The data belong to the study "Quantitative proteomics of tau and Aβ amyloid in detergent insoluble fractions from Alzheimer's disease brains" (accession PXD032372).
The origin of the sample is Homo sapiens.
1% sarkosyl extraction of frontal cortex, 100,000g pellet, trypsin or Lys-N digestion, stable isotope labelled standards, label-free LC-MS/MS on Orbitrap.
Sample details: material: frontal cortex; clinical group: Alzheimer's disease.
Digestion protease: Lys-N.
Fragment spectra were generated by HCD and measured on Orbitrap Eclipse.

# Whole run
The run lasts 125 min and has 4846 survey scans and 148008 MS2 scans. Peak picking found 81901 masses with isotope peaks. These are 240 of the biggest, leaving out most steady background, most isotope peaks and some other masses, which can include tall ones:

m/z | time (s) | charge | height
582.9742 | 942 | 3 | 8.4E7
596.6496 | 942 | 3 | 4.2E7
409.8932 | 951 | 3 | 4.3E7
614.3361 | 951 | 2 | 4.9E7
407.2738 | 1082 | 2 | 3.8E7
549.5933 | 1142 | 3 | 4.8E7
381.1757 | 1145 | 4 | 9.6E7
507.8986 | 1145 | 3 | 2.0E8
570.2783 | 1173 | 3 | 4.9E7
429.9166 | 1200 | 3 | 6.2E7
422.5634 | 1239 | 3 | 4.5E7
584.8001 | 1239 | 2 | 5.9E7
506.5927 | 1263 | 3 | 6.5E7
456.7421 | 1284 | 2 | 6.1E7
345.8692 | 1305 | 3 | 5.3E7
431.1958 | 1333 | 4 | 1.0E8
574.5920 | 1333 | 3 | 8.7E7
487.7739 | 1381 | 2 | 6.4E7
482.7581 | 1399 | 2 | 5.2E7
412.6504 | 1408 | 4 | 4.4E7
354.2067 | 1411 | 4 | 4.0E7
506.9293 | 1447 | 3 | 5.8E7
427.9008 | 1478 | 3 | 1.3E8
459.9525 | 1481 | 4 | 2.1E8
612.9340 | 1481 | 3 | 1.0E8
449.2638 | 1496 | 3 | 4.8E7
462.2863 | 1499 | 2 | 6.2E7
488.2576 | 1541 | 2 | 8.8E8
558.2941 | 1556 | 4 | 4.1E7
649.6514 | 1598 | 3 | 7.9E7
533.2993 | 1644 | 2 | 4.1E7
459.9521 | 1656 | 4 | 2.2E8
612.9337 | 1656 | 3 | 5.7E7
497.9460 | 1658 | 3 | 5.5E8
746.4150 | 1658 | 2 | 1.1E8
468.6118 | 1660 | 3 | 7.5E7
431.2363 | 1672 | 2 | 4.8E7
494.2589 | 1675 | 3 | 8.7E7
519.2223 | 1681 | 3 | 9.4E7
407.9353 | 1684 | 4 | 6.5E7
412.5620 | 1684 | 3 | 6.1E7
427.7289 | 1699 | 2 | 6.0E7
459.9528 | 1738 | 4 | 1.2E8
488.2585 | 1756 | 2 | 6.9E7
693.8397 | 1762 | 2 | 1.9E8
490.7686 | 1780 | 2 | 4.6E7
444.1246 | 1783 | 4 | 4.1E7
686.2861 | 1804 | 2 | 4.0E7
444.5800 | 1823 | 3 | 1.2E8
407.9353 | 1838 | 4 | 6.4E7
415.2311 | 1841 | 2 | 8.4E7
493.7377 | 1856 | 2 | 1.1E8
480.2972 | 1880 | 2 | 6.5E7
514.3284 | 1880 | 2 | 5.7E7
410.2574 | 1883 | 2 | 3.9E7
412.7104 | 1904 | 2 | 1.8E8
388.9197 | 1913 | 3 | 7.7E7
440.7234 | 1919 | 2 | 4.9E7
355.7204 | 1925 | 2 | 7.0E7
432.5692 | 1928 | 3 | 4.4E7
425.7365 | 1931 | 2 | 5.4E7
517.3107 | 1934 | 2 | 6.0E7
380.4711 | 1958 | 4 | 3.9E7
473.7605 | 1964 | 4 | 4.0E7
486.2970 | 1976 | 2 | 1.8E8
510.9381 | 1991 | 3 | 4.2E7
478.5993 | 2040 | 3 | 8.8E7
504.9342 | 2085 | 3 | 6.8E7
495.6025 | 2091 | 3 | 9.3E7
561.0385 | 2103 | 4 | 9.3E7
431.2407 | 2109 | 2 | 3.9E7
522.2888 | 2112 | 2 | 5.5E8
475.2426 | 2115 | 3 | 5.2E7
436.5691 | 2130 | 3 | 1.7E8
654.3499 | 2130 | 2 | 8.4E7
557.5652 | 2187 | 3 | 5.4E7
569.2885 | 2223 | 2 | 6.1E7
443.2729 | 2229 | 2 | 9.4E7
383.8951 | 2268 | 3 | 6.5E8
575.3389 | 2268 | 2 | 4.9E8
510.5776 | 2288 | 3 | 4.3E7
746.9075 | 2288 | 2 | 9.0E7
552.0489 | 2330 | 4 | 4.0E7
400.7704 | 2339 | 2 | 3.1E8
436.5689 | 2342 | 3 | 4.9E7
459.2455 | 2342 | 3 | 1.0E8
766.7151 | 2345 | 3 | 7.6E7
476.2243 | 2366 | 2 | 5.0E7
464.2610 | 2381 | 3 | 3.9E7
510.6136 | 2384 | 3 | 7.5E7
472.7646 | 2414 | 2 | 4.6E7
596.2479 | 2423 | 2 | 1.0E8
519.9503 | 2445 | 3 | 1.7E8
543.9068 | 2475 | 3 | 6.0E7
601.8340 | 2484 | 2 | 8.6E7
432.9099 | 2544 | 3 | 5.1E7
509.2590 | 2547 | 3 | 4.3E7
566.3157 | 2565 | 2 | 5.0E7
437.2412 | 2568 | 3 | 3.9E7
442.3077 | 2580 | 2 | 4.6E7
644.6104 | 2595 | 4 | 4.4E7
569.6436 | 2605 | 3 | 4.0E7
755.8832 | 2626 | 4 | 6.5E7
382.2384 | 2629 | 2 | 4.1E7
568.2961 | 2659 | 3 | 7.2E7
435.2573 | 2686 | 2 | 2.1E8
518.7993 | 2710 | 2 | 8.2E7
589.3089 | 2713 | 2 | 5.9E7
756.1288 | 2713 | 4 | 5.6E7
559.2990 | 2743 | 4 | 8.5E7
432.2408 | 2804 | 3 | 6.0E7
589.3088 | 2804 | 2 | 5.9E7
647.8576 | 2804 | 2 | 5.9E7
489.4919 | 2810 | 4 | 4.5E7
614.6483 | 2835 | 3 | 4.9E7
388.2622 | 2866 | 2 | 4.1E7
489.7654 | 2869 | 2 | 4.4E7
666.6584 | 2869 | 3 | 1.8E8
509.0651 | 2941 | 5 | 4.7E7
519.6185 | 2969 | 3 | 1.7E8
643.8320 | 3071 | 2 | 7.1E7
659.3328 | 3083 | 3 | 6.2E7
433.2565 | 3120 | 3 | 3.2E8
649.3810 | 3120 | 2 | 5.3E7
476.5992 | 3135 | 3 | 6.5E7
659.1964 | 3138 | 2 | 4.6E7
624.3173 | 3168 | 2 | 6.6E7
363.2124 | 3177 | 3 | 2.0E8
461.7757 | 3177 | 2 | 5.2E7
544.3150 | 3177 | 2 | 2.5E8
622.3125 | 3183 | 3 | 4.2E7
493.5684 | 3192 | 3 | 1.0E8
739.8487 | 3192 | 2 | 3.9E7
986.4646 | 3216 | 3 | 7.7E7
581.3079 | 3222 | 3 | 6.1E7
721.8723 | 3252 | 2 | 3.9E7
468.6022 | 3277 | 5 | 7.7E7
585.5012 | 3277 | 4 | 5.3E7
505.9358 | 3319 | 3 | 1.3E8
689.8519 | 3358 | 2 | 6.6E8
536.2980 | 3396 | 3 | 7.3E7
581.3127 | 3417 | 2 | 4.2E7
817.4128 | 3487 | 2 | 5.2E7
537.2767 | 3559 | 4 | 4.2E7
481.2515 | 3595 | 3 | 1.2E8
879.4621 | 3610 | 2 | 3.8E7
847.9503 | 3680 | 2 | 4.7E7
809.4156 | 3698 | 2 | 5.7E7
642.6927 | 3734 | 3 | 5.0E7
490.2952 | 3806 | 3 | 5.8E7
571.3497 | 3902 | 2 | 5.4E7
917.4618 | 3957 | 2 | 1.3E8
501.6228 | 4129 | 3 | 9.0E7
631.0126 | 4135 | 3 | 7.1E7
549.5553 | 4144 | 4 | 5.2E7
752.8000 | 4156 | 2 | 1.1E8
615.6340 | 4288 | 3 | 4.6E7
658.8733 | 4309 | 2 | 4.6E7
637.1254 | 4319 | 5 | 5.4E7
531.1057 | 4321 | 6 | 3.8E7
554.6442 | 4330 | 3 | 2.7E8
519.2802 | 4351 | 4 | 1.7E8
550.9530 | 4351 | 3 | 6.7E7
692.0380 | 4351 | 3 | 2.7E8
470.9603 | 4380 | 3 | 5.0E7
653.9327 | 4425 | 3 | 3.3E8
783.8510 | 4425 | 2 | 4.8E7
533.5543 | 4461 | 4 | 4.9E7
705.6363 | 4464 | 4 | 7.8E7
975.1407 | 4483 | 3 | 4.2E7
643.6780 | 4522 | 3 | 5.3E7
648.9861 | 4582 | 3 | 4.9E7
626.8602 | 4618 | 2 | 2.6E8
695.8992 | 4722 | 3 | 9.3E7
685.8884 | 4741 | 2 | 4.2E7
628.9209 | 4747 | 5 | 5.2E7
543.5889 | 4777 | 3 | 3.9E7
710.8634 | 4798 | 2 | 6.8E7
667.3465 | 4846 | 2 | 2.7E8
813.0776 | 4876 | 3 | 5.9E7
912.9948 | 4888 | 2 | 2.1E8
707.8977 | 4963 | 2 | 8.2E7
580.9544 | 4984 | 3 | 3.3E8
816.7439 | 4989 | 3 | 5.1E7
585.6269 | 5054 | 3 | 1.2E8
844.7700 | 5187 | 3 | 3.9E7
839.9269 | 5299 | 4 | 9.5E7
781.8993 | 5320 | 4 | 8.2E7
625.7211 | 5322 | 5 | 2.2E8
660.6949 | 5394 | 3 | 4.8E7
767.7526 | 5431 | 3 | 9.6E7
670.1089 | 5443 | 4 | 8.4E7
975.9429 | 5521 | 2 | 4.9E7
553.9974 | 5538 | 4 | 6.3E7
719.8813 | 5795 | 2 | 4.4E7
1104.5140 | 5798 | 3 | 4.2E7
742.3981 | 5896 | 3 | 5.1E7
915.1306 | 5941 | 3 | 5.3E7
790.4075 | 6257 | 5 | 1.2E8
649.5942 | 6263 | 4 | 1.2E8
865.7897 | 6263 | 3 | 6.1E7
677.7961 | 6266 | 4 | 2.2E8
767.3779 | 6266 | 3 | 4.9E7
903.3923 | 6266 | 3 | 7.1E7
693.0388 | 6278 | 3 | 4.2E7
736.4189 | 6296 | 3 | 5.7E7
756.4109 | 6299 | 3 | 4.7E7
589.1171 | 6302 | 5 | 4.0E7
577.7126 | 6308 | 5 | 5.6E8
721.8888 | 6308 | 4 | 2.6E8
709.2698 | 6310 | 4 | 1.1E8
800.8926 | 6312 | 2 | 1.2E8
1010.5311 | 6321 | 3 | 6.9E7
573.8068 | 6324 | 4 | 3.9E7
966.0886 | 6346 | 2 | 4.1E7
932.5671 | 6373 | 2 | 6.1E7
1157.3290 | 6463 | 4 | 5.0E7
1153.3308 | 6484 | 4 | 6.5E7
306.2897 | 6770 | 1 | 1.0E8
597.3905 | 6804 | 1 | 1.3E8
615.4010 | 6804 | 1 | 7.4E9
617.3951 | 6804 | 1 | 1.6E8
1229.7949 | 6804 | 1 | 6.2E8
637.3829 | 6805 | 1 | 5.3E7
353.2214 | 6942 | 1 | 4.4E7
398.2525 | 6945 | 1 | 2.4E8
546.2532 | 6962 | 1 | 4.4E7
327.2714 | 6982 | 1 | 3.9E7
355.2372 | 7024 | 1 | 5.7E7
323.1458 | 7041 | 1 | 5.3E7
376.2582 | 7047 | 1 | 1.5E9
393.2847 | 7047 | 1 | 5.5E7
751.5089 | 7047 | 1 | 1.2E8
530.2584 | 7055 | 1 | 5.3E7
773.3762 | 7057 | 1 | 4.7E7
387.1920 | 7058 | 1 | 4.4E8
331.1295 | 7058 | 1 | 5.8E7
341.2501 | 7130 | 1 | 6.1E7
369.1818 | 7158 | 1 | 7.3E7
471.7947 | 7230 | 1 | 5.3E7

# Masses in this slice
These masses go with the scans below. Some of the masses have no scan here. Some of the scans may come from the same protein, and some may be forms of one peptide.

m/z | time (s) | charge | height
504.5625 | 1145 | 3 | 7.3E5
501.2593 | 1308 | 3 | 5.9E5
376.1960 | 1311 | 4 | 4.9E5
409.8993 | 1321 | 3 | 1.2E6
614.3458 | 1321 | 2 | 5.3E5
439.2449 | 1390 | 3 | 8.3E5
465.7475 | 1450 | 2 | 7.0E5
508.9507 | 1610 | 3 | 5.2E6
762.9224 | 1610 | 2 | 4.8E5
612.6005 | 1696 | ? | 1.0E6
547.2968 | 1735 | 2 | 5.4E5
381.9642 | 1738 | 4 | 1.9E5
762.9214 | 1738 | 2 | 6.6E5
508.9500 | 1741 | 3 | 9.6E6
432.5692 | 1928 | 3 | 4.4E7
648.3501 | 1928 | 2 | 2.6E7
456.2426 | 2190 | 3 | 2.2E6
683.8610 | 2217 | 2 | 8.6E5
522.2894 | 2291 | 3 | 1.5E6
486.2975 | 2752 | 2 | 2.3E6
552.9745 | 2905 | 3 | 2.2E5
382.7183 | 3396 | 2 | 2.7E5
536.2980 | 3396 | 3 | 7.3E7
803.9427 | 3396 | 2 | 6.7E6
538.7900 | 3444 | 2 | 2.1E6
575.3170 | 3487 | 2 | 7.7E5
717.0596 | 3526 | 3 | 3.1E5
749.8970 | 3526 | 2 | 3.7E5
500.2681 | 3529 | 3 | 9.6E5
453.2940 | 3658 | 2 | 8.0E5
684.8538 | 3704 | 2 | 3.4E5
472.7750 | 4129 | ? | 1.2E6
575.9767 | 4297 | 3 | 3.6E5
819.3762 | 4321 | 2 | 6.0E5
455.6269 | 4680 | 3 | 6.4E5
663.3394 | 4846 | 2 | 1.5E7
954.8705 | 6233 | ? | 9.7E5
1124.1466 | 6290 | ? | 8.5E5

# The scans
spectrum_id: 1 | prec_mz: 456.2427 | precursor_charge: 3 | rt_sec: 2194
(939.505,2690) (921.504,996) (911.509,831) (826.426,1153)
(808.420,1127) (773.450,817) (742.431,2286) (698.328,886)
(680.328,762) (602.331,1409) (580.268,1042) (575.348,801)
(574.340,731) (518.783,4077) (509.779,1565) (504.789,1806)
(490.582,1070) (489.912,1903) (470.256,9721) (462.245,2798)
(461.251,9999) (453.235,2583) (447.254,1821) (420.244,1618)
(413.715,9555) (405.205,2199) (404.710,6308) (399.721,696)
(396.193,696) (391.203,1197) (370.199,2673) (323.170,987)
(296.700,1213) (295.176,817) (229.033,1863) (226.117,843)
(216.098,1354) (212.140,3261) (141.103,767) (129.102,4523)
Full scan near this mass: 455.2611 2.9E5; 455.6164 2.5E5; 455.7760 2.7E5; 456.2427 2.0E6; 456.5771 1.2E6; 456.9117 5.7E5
Peptide call: KIC(+57.02)SLHSLPPQS (good)
From: ATP synthase F(0) complex subunit 8 (MT-ATP8, P03928)
Matched peaks: [(216.10, "y2-18"), (226.12, "int(PQ)"), (323.17, "int(PPQ)"), (370.20, "b6^2"), (404.71, "b7-18^2"), (405.21, "b7-17^2"), (413.72, "b7^2"), (461.25, "b8-18^2"), (470.26, "b8^2"), (509.78, "b9-18^2"), (518.78, "b9^2"), (574.34, "a5"), (602.33, "b5"), (826.43, "b7"), (911.51, "a8"), (921.50, "b8-18"), (939.51, "b8")]

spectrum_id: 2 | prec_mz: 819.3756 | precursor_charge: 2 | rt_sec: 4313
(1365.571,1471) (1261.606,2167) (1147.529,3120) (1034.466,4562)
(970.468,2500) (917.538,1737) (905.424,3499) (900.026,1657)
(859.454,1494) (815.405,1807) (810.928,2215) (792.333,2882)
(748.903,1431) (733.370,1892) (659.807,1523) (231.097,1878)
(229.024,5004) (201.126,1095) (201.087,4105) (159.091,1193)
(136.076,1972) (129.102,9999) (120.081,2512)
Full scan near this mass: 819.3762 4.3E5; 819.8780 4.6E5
Peptide call: KM(+15.99)SGGWELELNGTEA (good)
From: Complement component 1 Q subcomponent-binding protein, mitochondrial (C1QBP, Q07021)
Matched peaks: [(159.09, "Imm-W"), (201.09, "y2-18"), (659.81, "b12^2"), (792.33, "b7"), (905.42, "b8"), (970.47, "b9-64"), (1034.47, "b9"), (1147.53, "b10"), (1261.61, "b11")]

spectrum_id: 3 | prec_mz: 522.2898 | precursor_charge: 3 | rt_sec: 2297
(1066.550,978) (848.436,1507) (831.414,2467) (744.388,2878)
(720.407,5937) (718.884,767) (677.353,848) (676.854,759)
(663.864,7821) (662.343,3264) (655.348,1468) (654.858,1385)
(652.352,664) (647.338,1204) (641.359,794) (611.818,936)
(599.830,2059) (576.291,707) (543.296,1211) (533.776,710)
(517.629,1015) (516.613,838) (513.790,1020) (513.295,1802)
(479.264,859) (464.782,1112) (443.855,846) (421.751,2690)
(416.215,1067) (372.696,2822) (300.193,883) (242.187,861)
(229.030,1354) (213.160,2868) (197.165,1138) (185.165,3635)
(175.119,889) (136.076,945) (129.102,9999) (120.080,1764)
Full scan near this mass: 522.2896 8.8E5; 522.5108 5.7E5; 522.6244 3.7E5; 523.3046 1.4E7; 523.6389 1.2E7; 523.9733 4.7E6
Peptide call: KLTGVFAPRPSTGPH (good)
From: Small ribosomal subunit protein eS4, X isoform (RPS4X, P62701) (or a close relative)
Matched peaks: [(120.08, "Imm-F"), (242.19, "b2"), (516.61, "parent-17^3"), (533.78, "y10^2"), (611.82, "y12^2"), (662.34, "y13^2"), (718.88, "y14^2"), (831.41, "y8-17"), (848.44, "y8"), (1066.55, "y10")]

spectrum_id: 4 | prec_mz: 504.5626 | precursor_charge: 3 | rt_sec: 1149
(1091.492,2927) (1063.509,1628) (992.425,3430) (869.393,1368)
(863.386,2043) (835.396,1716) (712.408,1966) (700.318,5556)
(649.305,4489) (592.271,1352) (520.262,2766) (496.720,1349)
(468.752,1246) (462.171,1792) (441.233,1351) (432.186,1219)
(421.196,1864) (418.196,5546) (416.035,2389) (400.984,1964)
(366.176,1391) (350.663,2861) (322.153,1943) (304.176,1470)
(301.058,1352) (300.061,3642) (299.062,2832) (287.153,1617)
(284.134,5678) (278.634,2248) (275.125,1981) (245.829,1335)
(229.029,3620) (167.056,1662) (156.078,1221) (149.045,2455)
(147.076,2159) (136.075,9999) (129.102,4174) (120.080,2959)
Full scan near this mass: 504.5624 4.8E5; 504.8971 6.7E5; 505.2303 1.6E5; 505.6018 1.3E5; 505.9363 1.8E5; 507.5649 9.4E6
Peptide call: FRHDSGYEVHHQ (firm)
From: Amyloid-beta precursor protein (APP, P05067)
Matched peaks: [(120.08, "Imm-F"), (136.08, "Imm-Y"), (147.08, "y1"), (275.13, "int(HH)"), (278.63, "b4^2"), (284.13, "y2"), (287.15, "b2-17"), (304.18, "b2"), (322.15, "b5^2"), (350.66, "b6^2"), (366.18, "int(EVH)"), (421.20, "y3"), (432.19, "b7^2"), (441.23, "b3"), (496.72, "b8^2"), (520.26, "y4"), (649.31, "y5"), (700.32, "b6"), (863.39, "b7"), (869.39, "y7"), (992.43, "b8"), (1091.49, "b9")]

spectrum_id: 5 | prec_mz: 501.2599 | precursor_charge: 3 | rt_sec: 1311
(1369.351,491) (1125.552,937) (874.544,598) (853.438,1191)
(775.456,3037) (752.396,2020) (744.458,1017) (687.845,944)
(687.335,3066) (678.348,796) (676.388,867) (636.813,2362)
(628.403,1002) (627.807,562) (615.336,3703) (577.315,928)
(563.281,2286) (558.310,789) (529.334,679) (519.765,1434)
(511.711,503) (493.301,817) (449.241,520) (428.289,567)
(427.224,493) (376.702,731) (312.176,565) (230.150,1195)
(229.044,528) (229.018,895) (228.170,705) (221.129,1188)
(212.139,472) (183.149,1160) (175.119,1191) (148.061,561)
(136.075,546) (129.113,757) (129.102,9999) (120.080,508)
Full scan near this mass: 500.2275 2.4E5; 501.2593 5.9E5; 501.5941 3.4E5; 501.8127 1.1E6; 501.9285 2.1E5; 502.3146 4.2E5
Peptide call: KTFSGQTHGFVHR (firm)
From: Carboxymethylenebutenolidase homolog (CMBL, Q96DG6)
Matched peaks: [(120.08, "Imm-F"), (129.11, "Imm-R"), (175.12, "y1"), (212.14, "b2-18"), (230.15, "b2"), (312.18, "y2"), (376.70, "y6^2"), (427.22, "y7^2"), (519.77, "y9^2"), (558.31, "y4"), (563.28, "y10^2"), (615.34, "y5"), (627.81, "y11-18^2"), (636.81, "y11^2"), (687.34, "y12^2"), (752.40, "y6"), (853.44, "y7"), (1125.55, "y10")]

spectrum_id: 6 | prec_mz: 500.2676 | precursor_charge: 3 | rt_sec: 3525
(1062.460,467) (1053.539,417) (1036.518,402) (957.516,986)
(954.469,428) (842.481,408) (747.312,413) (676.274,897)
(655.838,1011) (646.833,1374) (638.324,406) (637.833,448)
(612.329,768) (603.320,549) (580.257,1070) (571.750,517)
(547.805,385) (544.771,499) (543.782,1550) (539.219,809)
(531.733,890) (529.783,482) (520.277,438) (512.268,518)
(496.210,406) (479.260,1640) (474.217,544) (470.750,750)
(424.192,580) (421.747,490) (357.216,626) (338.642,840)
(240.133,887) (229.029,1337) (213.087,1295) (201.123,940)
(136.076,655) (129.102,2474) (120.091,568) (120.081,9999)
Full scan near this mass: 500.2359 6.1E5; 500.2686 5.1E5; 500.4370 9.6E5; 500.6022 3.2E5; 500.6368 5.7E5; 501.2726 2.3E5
Peptide call: KEVYFAERVTSLG (good)
From: Cysteine-rich protein 1 (CRIP1, P50238)
Matched peaks: [(120.08, "Imm-F"), (136.08, "Imm-Y"), (201.12, "int(VT)"), (240.13, "b2-18"), (357.22, "b3"), (512.27, "b8^2"), (520.28, "b4"), (603.32, "b10-18^2"), (612.33, "b10^2"), (646.83, "b11-18^2"), (655.84, "b11^2")]

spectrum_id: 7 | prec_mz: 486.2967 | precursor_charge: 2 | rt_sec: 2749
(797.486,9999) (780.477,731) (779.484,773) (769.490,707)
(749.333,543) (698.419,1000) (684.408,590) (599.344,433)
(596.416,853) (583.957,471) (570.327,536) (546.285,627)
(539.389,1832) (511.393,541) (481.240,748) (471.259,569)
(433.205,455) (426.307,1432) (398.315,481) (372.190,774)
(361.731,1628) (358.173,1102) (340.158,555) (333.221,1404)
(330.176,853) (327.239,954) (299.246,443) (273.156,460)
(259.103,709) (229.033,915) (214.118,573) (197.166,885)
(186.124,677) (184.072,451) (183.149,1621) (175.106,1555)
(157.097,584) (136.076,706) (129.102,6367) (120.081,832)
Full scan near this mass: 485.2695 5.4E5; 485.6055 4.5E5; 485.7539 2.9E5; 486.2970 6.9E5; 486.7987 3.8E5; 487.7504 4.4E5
Peptide call: KVVVLGSGGVG (firm)
From: Ras-related protein Rap-2a (RAP2A, P10114) (or a close relative)
Matched peaks: [(157.10, "y2-18"), (175.11, "y2"), (214.12, "y3-18"), (259.10, "int(GSGG)"), (299.25, "a3"), (327.24, "b3"), (333.22, "b7-18^2"), (358.17, "y5-18"), (361.73, "b8-18^2"), (398.32, "a4"), (426.31, "b4"), (433.21, "y6"), (511.39, "a5"), (539.39, "b5"), (546.29, "y7"), (596.42, "b6"), (769.49, "a9"), (779.48, "b9-18"), (797.49, "b9")]

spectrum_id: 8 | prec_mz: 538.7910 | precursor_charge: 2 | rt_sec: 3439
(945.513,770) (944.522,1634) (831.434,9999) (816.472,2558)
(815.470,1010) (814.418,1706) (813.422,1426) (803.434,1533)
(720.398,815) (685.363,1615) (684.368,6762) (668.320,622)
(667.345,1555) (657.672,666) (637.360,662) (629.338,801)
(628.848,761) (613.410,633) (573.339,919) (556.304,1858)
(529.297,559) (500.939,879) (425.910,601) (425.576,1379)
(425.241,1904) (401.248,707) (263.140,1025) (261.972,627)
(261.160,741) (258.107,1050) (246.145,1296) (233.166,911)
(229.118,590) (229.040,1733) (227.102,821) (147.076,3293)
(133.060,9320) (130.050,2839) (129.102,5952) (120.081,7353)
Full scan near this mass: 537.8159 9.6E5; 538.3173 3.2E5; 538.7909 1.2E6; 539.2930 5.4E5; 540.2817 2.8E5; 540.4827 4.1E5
Peptide call: KQGLEQFIN (fair) / KQVAEQFLN (speculative)
Another sequence also explains some of the peaks.
From: Sorting nexin-3 (SNX3, O60493), if the peptide is right
Matched peaks for the first candidate: [(120.08, "Imm-F"), (133.06, "y1"), (229.12, "y2-17"), (233.17, "int(FI-28)"), (246.15, "y2"), (258.11, "int(EQ)"), (261.16, "int(FI)"), (556.30, "b5"), (667.35, "b6-17"), (684.37, "b6"), (813.42, "b7-18"), (831.43, "b7"), (944.52, "b8")]

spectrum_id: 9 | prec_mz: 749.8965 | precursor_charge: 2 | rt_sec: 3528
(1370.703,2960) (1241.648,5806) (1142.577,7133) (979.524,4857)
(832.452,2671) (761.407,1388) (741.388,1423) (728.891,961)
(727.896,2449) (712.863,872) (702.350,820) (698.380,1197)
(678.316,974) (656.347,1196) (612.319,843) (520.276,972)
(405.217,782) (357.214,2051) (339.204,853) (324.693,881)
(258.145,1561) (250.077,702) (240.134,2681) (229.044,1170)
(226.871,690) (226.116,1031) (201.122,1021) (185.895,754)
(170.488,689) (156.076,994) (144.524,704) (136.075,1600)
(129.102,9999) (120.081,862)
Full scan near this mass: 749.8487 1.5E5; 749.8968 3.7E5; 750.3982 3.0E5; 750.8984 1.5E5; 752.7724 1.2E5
Same neutral mass as scan 6, in a different charge state and at about the same time. Shared peaks include that scan's b3, b4 and b10^2.
Peptide call: KEVYFAERVTSLG (firm)
From: Cysteine-rich protein 1 (CRIP1, P50238)
Matched peaks: [(120.08, "Imm-F"), (136.08, "Imm-Y"), (201.12, "int(VT)"), (240.13, "b2-18"), (258.15, "b2"), (339.20, "b3-18"), (357.21, "b3"), (520.28, "b4"), (612.32, "b10^2"), (741.39, "parent-17^2"), (761.41, "y7"), (832.45, "y8"), (979.52, "y9"), (1142.58, "y10"), (1241.65, "y11"), (1370.70, "y12")]

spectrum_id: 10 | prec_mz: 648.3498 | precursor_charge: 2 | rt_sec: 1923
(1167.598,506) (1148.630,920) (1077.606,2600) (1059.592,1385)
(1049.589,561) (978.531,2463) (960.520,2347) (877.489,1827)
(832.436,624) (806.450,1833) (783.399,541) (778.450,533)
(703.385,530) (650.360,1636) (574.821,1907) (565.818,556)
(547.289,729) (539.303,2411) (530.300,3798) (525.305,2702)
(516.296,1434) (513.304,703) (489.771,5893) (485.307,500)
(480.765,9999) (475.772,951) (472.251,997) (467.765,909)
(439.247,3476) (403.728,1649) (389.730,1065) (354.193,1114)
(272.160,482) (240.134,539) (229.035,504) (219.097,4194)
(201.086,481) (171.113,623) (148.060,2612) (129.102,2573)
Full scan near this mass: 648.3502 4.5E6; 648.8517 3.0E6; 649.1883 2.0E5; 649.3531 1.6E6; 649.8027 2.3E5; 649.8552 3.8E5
Peptide call: KEGVVHGVATVAE (firm)
From: Alpha-synuclein (SNCA, P37840)
Matched peaks: [(148.06, "y1"), (171.11, "int(VA)"), (201.09, "y2-18"), (219.10, "y2"), (240.13, "b2-18"), (272.16, "int(VAT)"), (354.19, "b7^2"), (403.73, "b8^2"), (439.25, "b9^2"), (480.77, "b10-18^2"), (485.31, "a5"), (489.77, "b10^2"), (513.30, "b5"), (530.30, "b11-18^2"), (539.30, "b11^2"), (565.82, "b12-18^2"), (574.82, "b12^2"), (650.36, "b6"), (778.45, "a8"), (783.40, "y8"), (806.45, "b8"), (877.49, "b9"), (960.52, "b10-18"), (978.53, "b10"), (1059.59, "b11-18"), (1077.61, "b11"), (1148.63, "b12"), (1167.60, "y12")]

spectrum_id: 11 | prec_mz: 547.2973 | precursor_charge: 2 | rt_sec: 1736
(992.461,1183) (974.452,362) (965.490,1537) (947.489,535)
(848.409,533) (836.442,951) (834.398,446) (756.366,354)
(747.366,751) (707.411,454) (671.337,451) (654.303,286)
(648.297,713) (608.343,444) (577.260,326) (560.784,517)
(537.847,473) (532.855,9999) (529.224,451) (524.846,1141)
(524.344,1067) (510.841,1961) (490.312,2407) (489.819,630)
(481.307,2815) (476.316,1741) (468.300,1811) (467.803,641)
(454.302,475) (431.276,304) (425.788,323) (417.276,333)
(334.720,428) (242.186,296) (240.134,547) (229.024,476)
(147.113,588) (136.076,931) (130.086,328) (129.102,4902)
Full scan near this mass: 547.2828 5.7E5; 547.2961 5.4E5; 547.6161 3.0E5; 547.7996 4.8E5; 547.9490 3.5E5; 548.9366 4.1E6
Peptide call: KEEVGQYLK (firm)
From: Putative peptidyl-tRNA hydrolase PTRHD1 (PTRHD1, Q6GMV3)
Matched peaks: [(129.10, "y1-18"), (130.09, "y1-17"), (136.08, "Imm-Y"), (147.11, "y1"), (240.13, "b2-18"), (242.19, "y2-18"), (608.34, "y5"), (654.30, "b6-17"), (671.34, "b6"), (707.41, "y6"), (834.40, "b7"), (836.44, "y7"), (947.49, "b8"), (965.49, "y8")]
Likely also present: KYDLKGSTVAREASD (3+, m/z 547.28): y5 577.26, y6 648.30, y7 747.37, y8 848.41, y10 992.46

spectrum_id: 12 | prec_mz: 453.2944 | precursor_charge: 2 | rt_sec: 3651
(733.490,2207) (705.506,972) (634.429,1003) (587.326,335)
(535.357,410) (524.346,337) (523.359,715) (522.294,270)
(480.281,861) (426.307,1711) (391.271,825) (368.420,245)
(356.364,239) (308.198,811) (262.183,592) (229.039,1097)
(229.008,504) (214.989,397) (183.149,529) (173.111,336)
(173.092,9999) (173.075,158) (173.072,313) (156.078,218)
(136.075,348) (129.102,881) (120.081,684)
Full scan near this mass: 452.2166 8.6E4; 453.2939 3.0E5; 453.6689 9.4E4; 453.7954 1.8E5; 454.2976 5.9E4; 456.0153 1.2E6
Peptide call: KVVVPPLPG (good)
From: Sorting nexin-3 (SNX3, O60493)
Matched peaks: [(173.09, "y2"), (262.18, "b5^2"), (308.20, "int(PPL)"), (426.31, "b4"), (480.28, "y5"), (523.36, "b5"), (733.49, "b7")]

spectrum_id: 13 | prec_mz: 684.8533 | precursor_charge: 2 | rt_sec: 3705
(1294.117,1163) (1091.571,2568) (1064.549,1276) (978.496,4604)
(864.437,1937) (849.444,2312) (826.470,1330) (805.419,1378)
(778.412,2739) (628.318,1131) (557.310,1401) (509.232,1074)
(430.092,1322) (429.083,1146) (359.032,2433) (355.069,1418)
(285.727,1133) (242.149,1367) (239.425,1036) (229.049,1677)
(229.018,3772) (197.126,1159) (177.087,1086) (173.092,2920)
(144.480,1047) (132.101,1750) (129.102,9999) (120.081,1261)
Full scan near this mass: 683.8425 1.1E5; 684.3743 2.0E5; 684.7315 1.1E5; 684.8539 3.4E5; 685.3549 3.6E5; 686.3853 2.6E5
Peptide call: KTGSYGALAEITAS (good)
From: Protein phosphatase 1 regulatory subunit 12A (PPP1R12A, O14974)
Matched peaks: [(177.09, "y2"), (242.15, "int(GAL)"), (778.41, "b8"), (849.44, "b9"), (978.50, "b10"), (1091.57, "b11")]

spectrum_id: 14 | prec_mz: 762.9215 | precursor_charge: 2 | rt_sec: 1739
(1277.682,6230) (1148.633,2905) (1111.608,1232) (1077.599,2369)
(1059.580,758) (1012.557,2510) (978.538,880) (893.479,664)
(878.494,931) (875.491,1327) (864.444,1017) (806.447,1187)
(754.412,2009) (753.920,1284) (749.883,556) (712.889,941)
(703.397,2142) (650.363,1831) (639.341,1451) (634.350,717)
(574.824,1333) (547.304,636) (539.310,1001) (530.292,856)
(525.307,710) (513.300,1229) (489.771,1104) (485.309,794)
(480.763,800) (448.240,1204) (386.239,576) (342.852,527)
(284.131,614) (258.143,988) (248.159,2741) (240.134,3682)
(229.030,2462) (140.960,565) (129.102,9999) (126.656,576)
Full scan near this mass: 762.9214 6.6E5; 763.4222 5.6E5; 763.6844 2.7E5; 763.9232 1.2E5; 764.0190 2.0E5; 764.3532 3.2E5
Relative to scan 10, this peptide measures about 229.14 Da heavier. Recurring here: scan 10's b6, b8, b10, b10^2, b11, b11^2, b12 and b12^2. Moved by the same mass: that scan's y2 to 448.24 (y4 here), y8 to 1012.56 (y10 here).
Peptide call: KEGVVHGVATVAEKT (firm)
From: Alpha-synuclein (SNCA, P37840)
Matched peaks: [(240.13, "b2-18"), (248.16, "y2"), (258.14, "b2"), (448.24, "y4"), (480.76, "b10-18^2"), (485.31, "a5"), (489.77, "b10^2"), (513.30, "b5"), (530.29, "y5-17"), (539.31, "b11^2"), (547.30, "y5"), (574.82, "b12^2"), (634.35, "y13^2"), (639.34, "b13^2"), (650.36, "b6"), (703.40, "b14^2"), (753.92, "parent-18^2"), (754.41, "parent-17^2"), (806.45, "b8"), (875.49, "y9"), (978.54, "b10"), (1012.56, "y10"), (1059.58, "b11-18"), (1077.60, "b11"), (1111.61, "y11"), (1148.63, "b12"), (1277.68, "b13")]

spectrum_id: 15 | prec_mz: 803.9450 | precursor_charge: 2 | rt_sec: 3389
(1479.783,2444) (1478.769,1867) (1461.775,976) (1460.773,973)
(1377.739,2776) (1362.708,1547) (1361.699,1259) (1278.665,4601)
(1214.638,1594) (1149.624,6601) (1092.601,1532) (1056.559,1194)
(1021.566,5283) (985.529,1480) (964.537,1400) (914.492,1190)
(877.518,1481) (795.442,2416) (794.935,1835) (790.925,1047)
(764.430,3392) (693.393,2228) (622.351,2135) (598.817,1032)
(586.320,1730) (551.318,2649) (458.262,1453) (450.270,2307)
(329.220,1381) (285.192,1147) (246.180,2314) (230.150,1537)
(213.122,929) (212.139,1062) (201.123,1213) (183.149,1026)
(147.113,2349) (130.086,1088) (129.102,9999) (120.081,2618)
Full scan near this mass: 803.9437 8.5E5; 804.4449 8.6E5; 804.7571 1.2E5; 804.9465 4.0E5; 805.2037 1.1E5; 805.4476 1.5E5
Peptide call: KTVEGAGSIAAATGFVK (firm)
From: Alpha-synuclein (SNCA, P37840)
Matched peaks: [(120.08, "Imm-F"), (129.10, "y1-18"), (130.09, "y1-17"), (147.11, "y1"), (201.12, "int(TV)"), (212.14, "b2-18"), (213.12, "b2-17"), (230.15, "b2"), (246.18, "y2"), (329.22, "b3"), (450.27, "y4"), (458.26, "b4"), (551.32, "y5"), (586.32, "b6"), (598.82, "b14-18^2"), (622.35, "y6"), (693.39, "y7"), (764.43, "y8"), (794.94, "parent-18^2"), (795.44, "parent-18^2 13C"), (877.52, "y9"), (914.49, "b10"), (964.54, "y10"), (985.53, "b11"), (1021.57, "y11"), (1056.56, "b12"), (1092.60, "y12"), (1149.62, "y13"), (1214.64, "b14"), (1278.67, "y14"), (1361.70, "b15"), (1362.71, "b15 13C"), (1377.74, "y15"), (1460.77, "b16"), (1461.78, "b16 13C"), (1478.77, "y16"), (1479.78, "y16 13C")]

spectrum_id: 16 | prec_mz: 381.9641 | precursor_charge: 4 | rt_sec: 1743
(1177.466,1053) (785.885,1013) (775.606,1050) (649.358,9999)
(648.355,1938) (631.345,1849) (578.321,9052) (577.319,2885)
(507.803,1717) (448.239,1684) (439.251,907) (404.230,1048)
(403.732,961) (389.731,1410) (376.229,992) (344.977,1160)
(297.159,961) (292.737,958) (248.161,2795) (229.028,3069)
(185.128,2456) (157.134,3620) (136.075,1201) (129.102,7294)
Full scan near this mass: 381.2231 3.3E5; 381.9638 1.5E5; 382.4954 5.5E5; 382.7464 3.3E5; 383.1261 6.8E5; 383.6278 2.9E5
Compared with scan 10, the neutral mass is about 229.14 Da heavier. Recurring here: that scan's b8^2 and b9^2. Moved by the same mass: scan 10's y2 to 448.24 (y4 here).
Peptide call: KEGVVHGVATVAEKT (good)
From: Alpha-synuclein (SNCA, P37840)
Matched peaks: [(248.16, "y2"), (297.16, "b3-18"), (403.73, "b8^2"), (404.23, "y12^3"), (439.25, "b9^2"), (448.24, "y4"), (648.36, "y6")]

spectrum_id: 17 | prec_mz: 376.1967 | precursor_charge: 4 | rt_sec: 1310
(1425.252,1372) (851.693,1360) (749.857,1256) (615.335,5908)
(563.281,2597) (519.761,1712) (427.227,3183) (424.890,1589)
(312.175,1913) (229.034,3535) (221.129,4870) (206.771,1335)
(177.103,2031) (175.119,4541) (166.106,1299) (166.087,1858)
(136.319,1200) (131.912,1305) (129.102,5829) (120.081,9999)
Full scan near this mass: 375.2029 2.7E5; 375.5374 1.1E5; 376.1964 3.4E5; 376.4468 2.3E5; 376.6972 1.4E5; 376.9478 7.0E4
Same neutral mass as scan 5, in a different charge state and at about the same time. The peaks in common include scan 5's y1, y2, y5, y7^2, y9^2 and y10^2.
Peptide call: KTFSGQTHGFVHR (firm)
From: Carboxymethylenebutenolidase homolog (CMBL, Q96DG6)
Matched peaks: [(120.08, "Imm-F"), (175.12, "y1"), (312.18, "y2"), (427.23, "y7^2"), (519.76, "y9^2"), (563.28, "y10^2"), (615.34, "y5")]

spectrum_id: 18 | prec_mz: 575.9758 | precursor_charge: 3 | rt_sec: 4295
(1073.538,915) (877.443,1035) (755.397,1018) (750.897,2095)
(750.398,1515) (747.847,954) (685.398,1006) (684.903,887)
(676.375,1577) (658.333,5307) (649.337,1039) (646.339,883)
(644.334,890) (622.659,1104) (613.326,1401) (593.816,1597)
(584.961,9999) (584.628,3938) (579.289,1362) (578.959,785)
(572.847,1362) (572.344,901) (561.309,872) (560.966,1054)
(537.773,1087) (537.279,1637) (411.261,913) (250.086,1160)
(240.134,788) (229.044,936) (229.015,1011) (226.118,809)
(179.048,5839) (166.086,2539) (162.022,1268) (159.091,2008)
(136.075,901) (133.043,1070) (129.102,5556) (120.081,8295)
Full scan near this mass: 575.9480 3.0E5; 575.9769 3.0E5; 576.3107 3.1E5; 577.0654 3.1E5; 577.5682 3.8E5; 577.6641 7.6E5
Peptide call: KRWIGSETDLEPPVV (good)
From: Protein phosphatase 1 regulatory subunit 12A (PPP1R12A, O14974)
Matched peaks: [(159.09, "Imm-W"), (411.26, "y4"), (537.28, "b9^2"), (593.82, "b10^2"), (649.34, "b11-18^2"), (658.33, "b11^2"), (750.40, "y7-18"), (755.40, "b13^2"), (1073.54, "b9")]

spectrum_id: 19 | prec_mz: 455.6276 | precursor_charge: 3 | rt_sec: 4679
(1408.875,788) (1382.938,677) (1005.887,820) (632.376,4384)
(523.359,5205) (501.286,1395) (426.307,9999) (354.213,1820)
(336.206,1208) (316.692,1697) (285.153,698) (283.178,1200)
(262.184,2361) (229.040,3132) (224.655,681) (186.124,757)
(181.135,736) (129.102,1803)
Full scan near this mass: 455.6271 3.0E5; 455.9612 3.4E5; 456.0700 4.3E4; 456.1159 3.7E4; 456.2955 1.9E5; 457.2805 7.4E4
Compared with scan 12, the neutral mass is about 459.29 Da heavier. Recurring here: scan 12's b4, b5 and b5^2. Moved by the same mass: scan 12's y2 to 632.38 (y6 here).
Peptide call: KVVVPPLPGKAFL (good)
From: Sorting nexin-3 (SNX3, O60493)
Matched peaks: [(186.12, "int(GK)"), (262.18, "b5^2"), (283.18, "int(PGK)"), (316.69, "y6^2"), (354.21, "int(PGKA)"), (426.31, "b4"), (523.36, "b5"), (632.38, "y6")]

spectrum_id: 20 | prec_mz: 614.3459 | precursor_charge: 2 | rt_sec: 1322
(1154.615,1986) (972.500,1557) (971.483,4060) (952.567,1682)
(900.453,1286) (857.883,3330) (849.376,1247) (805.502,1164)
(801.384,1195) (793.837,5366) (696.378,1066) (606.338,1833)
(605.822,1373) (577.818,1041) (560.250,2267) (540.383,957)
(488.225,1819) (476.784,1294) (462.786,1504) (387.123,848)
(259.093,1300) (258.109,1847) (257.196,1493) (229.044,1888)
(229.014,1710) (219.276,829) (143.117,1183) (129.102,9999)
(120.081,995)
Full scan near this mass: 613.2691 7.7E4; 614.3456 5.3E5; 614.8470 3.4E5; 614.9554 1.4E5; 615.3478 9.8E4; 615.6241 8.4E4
Peptide call: KKAVIQHFQE (firm)
From: Amyloid-beta precursor protein (APP, P05067)
Matched peaks: [(120.08, "Imm-F"), (257.20, "b2"), (258.11, "y2-18"), (259.09, "y2-17"), (476.78, "b8^2"), (540.38, "b5"), (560.25, "y4"), (605.82, "parent-17^2"), (801.38, "y6"), (805.50, "b7"), (900.45, "y7"), (952.57, "b8"), (971.48, "y8")]

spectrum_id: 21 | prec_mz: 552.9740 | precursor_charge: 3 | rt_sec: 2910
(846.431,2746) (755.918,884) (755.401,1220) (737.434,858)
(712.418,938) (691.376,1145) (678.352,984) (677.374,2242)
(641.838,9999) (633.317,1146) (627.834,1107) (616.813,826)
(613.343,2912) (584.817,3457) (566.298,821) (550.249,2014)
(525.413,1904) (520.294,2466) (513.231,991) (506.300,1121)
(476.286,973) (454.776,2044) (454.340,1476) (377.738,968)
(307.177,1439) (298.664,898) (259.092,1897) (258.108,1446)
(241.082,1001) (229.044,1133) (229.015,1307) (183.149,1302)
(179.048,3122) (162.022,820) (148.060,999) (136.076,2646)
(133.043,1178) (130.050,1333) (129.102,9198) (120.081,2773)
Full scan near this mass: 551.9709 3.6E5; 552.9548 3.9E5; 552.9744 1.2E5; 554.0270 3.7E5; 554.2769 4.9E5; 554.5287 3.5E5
Peptide call: KTFVHVVPAKPEGTF (firm)
From: Large ribosomal subunit protein bL27m (MRPL27, Q9P0M9)
Matched peaks: [(120.08, "Imm-F"), (298.66, "b5-17^2"), (307.18, "b5^2"), (454.78, "b8^2"), (476.29, "b4"), (550.25, "y5"), (613.34, "b5"), (678.35, "y6"), (712.42, "b6"), (755.92, "y14-18^2"), (846.43, "y8")]

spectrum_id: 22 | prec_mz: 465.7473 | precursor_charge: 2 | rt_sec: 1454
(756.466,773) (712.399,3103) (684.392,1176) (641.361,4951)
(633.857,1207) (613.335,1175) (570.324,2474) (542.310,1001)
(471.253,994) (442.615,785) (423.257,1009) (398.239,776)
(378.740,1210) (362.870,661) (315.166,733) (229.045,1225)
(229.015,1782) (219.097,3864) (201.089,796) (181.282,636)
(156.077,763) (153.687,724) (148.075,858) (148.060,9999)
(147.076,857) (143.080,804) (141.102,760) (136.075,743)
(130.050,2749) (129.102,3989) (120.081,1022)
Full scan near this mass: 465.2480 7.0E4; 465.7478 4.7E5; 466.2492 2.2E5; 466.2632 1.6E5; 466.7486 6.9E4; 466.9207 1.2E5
Peptide call: KE(+57.02)GVVAAAE (fair) / (+57.02)-KEGVVAAAE (speculative)
Same sequence; the site is what is uncertain.
From: Alpha-synuclein (SNCA, P37840) (or a close relative), if the peptide is right
Matched peaks for the first candidate: [(130.05, "y1-18"), (143.08, "int(AA)"), (148.06, "y1"), (201.09, "y2-18"), (219.10, "y2"), (315.17, "b2"), (471.25, "b4"), (570.32, "b5"), (641.36, "b6"), (712.40, "b7")]

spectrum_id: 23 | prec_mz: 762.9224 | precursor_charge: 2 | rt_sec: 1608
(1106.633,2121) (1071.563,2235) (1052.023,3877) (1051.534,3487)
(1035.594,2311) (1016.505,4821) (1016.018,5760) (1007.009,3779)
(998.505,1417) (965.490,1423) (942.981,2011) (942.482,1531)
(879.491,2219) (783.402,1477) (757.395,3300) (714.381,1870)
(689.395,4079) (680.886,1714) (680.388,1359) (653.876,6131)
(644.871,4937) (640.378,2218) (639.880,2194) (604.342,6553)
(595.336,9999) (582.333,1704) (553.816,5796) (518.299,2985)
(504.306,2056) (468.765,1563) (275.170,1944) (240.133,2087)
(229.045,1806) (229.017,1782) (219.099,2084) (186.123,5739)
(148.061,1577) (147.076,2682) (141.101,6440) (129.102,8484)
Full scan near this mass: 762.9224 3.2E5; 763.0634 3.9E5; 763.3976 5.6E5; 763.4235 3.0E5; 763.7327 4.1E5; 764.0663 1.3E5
Relative to scan 10, this peptide measures about 229.15 Da heavier. The peaks in common include scan 10's y1, y2 and y8. Shifted by that mass, divided by the ion's charge: scan 10's b6 to 879.49 (b8 here), b7^2 to 468.77 (b9^2 here), b8 to 1035.59 (b10 here), b8^2 to 518.30 (b10^2 here), b9 to 1106.63 (b11 here).
Peptide call: KTKEGVVHGVATVAE (firm)
From: Alpha-synuclein (SNCA, P37840)
Matched peaks: [(148.06, "y1"), (219.10, "y2"), (468.77, "b9^2"), (518.30, "b10^2"), (553.82, "b11^2"), (595.34, "b12-18^2"), (604.34, "b12^2"), (644.87, "b13-18^2"), (653.88, "b13^2"), (680.39, "b14-18^2"), (680.89, "b14-17^2"), (689.40, "b14^2"), (783.40, "y8"), (879.49, "b8"), (1035.59, "b10"), (1106.63, "b11")]

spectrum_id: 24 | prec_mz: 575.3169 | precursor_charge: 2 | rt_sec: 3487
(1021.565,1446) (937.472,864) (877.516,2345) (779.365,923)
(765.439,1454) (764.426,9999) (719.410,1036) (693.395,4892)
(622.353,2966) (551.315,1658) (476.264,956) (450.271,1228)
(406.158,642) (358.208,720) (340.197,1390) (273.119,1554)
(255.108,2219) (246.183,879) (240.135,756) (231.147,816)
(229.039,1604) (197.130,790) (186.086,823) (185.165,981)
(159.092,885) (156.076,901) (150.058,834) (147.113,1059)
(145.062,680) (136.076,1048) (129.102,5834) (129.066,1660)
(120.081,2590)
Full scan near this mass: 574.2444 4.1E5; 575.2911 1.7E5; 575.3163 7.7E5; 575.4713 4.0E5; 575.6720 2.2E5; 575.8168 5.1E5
Against scan 15, the neutral mass is about 457.26 Da lighter. Recurring here: that scan's y2, y4, y5, y6, y7, y8, y9 and y11. Moved by the same mass: scan 15's b6 to 129.07 (b2 here).
Peptide call: GAGSIAAATGFVK (firm)
From: Alpha-synuclein (SNCA, P37840)
Matched peaks: [(120.08, "Imm-F"), (129.07, "b2"), (129.10, "y1-18"), (145.06, "int(GS)"), (147.11, "y1"), (186.09, "b3"), (246.18, "y2"), (255.11, "b4-18"), (273.12, "b4"), (450.27, "y4"), (551.32, "y5"), (622.35, "y6"), (693.40, "y7"), (764.43, "y8"), (877.52, "y9"), (1021.57, "y11")]

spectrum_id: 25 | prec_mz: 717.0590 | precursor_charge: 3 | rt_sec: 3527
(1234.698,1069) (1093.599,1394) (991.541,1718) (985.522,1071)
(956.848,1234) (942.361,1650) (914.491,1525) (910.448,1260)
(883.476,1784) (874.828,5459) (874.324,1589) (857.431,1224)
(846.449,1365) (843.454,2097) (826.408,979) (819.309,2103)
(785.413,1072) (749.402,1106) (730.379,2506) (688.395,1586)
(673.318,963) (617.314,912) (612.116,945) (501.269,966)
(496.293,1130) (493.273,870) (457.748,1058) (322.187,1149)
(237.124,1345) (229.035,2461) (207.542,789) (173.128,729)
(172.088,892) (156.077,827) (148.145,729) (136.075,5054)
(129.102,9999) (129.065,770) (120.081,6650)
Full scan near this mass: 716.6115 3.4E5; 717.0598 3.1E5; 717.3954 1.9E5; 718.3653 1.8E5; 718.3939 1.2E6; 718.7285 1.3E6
Peptide call: KTVEGAGSIAAATGFVKKDQLG selected as M+1 (good)
From: Alpha-synuclein (SNCA, P37840)
Matched peaks: [(120.08, "Imm-F"), (457.75, "b10^2"), (493.27, "b11^2"), (688.40, "y6"), (730.38, "b8"), (843.45, "b9"), (914.49, "b10"), (985.52, "b11"), (991.54, "y9"), (1234.70, "y12")]

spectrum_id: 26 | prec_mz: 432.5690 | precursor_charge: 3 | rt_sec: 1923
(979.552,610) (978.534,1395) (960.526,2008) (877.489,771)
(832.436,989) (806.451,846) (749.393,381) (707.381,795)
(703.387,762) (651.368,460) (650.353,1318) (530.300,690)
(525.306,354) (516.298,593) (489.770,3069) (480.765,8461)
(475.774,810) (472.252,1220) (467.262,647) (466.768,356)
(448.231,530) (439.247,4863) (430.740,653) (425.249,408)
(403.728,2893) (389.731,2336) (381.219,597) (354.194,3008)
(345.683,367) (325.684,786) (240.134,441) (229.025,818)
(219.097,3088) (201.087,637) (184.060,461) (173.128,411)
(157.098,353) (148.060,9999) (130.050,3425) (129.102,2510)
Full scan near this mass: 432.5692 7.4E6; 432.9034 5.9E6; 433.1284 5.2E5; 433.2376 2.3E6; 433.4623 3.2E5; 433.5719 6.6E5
The same neutral mass as scan 10, in a different charge state and at about the same time. Recurring here: that scan's b8, b8^2, b9, b9^2, b10, b10^2, y1 and y2.
Peptide call: KEGVVHGVATVAE (firm)
From: Alpha-synuclein (SNCA, P37840)
Matched peaks: [(129.10, "int(GV-28)"), (130.05, "y1-18"), (148.06, "y1"), (157.10, "int(GV)"), (201.09, "y2-18"), (219.10, "y2"), (240.13, "b2-18"), (325.68, "b6^2"), (345.68, "b7-17^2"), (354.19, "b7^2"), (403.73, "b8^2"), (439.25, "b9^2"), (480.77, "b10-18^2"), (489.77, "b10^2"), (530.30, "b11-18^2"), (707.38, "b7"), (806.45, "b8"), (877.49, "b9"), (960.53, "b10-18"), (978.53, "b10")]

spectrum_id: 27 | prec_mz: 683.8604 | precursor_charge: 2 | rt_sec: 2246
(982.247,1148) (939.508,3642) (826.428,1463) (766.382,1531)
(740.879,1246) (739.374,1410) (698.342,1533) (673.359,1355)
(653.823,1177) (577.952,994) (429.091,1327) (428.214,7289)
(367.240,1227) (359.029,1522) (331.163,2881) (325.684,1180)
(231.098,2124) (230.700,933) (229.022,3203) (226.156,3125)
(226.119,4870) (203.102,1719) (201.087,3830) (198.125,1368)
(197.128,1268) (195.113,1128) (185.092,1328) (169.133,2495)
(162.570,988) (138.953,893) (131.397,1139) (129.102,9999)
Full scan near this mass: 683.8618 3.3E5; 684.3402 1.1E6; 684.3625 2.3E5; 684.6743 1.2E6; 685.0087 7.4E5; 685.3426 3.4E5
Peptide call: KIC(+57.02)SLHSLPPQS (good)
From: ATP synthase F(0) complex subunit 8 (MT-ATP8, P03928)
Matched peaks: [(331.16, "y3"), (428.21, "y4"), (826.43, "b7"), (939.51, "b8")]

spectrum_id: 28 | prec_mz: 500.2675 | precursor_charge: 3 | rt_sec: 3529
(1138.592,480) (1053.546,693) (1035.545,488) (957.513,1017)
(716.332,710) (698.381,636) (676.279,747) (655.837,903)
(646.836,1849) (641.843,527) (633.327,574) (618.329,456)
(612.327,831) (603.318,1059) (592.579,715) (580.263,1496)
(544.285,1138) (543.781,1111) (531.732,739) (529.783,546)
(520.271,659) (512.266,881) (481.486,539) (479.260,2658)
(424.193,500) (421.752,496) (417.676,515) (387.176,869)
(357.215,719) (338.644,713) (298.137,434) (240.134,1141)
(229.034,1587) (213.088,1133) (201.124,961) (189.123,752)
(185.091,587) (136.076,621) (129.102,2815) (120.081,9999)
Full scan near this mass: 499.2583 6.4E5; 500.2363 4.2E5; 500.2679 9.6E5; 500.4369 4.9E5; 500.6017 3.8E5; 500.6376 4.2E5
Same precursor as scan 6 and at about the same time. Shared peaks include scan 6's b3, b4, b8^2, b10^2 and b11^2.
Peptide call: KEVYFAERVTSLG (good)
From: Cysteine-rich protein 1 (CRIP1, P50238)
Matched peaks: [(120.08, "Imm-F"), (136.08, "Imm-Y"), (189.12, "y2"), (201.12, "int(VT)"), (240.13, "b2-18"), (357.22, "b3"), (512.27, "b8^2"), (520.27, "b4"), (603.32, "b10-18^2"), (612.33, "b10^2"), (646.84, "b11-18^2"), (655.84, "b11^2")]

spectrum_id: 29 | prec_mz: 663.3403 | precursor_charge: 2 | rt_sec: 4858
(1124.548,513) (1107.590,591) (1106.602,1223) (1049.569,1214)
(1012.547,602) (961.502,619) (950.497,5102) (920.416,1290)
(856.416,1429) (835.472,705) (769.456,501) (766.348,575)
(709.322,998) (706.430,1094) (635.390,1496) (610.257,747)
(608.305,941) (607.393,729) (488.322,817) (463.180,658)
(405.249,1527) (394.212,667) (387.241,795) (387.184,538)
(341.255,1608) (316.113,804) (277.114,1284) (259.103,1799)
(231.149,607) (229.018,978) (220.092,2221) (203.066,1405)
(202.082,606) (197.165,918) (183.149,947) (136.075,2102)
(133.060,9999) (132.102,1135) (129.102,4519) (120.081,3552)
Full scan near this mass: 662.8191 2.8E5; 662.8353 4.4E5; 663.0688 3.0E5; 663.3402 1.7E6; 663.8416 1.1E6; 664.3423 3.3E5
Peptide call: KLVFFAEDVGSN (firm)
From: Amyloid-beta precursor protein (APP, P05067)
Matched peaks: [(120.08, "Imm-F"), (133.06, "y1"), (202.08, "y2-18"), (203.07, "y2-17"), (220.09, "y2"), (259.10, "y3-18"), (277.11, "y3"), (316.11, "int(AED)"), (341.26, "b3"), (394.21, "int(VFF)"), (463.18, "int(FAED)"), (488.32, "b4"), (607.39, "a5"), (635.39, "b5"), (706.43, "b6"), (835.47, "b7"), (950.50, "b8"), (1049.57, "b9")]

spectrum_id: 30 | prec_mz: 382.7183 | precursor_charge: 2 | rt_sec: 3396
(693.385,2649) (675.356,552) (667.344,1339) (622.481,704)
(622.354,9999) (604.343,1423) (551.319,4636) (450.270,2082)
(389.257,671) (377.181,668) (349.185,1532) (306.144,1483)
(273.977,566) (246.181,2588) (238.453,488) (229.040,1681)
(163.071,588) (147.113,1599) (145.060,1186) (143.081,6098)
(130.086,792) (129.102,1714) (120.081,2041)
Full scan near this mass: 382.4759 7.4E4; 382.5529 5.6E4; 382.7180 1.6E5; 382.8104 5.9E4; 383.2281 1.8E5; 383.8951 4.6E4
Compared with scan 24, this peptide measures about 385.20 Da lighter. Shared peaks include that scan's y1, y2, y4, y5, y6 and y7.
Peptide call: AAATGFVK (firm)
From: Alpha-synuclein (SNCA, P37840)
Matched peaks: [(120.08, "Imm-F"), (129.10, "y1-18"), (130.09, "y1-17"), (143.08, "b2"), (147.11, "y1"), (246.18, "y2"), (306.14, "int(TGF)"), (377.18, "int(ATGF)"), (450.27, "y4"), (551.32, "y5"), (604.34, "y6-18"), (622.35, "y6"), (693.39, "y7")]

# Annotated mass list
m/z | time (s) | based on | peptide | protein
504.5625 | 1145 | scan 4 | FRHDSGYEVHHQ | APP
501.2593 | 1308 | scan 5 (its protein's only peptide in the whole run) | KTFSGQTHGFVHR | CMBL (rests on one peptide)
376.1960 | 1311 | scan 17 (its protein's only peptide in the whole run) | KTFSGQTHGFVHR | CMBL (rests on one peptide)
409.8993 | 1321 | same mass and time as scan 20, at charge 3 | KKAVIQHFQE | APP
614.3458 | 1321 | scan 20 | KKAVIQHFQE | APP
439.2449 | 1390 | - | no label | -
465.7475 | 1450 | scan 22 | KE(+57.02)GVVAAAE (uncertain) | SNCA (or a close relative), if the peptide is right
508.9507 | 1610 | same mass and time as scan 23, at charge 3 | KTKEGVVHGVATVAE | SNCA
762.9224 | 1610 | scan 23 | KTKEGVVHGVATVAE | SNCA
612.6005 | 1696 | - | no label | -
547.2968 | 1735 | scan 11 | KEEVGQYLK | PTRHD1
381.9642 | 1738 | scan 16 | KEGVVHGVATVAEKT | SNCA
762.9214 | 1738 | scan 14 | KEGVVHGVATVAEKT | SNCA
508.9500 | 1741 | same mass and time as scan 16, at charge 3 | KEGVVHGVATVAEKT | SNCA
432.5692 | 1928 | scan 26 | KEGVVHGVATVAE | SNCA
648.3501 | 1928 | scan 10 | KEGVVHGVATVAE | SNCA
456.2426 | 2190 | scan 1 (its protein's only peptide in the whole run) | KIC(+57.02)SLHSLPPQS | MT-ATP8 (rests on one peptide)
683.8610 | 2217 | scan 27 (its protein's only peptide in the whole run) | KIC(+57.02)SLHSLPPQS | MT-ATP8 (rests on one peptide)
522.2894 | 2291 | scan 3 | KLTGVFAPRPSTGPH | RPS4X (or a close relative)
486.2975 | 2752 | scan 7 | KVVVLGSGGVG | RAP2A (or a close relative)
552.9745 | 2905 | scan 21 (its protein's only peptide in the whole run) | KTFVHVVPAKPEGTF | MRPL27 (rests on one peptide)
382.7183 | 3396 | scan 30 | AAATGFVK | SNCA
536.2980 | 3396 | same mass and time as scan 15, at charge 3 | KTVEGAGSIAAATGFVK | SNCA
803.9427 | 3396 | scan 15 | KTVEGAGSIAAATGFVK | SNCA
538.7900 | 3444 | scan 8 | KQGLEQFIN (uncertain) | SNX3, if the peptide is right
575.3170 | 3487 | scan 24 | GAGSIAAATGFVK | SNCA
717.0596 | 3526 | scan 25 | KTVEGAGSIAAATGFVKKDQLG selected as M+1 | SNCA
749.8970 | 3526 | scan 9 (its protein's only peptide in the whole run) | KEVYFAERVTSLG | CRIP1 (rests on one peptide)
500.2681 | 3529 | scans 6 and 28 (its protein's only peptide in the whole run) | KEVYFAERVTSLG | CRIP1 (rests on one peptide)
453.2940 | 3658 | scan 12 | KVVVPPLPG | SNX3
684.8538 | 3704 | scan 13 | KTGSYGALAEITAS | PPP1R12A
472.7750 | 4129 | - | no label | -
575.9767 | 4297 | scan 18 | KRWIGSETDLEPPVV | PPP1R12A
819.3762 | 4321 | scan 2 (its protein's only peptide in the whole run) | KM(+15.99)SGGWELELNGTEA | C1QBP (rests on one peptide)
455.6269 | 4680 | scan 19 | KVVVPPLPGKAFL | SNX3
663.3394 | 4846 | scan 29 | KLVFFAEDVGSN | APP
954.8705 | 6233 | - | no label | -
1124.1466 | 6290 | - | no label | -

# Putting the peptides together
- Scans 4, 20 and 29: 3 peptides of Amyloid-beta precursor protein (APP, P05067). These scans cover residues 428-437 and 675-698 of its 770 residues.
- Scans 10, 14, 15, 16, 23, 24, 25, 26 and 30: 7 peptides of Alpha-synuclein (SNCA, P37840). These scans cover residues 43-59 and 80-101 of its 140 residues. Scan 22 may belong here too.
- Scans 12 and 19: 2 peptides of Sorting nexin-3 (SNX3, O60493). These scans cover residues 86-98 of its 162 residues. Scan 8 may belong here too.
- Scans 13 and 18: 2 peptides of Protein phosphatase 1 regulatory subunit 12A (PPP1R12A, O14974). These scans cover residues 15-29 and 442-455 of its 1030 residues.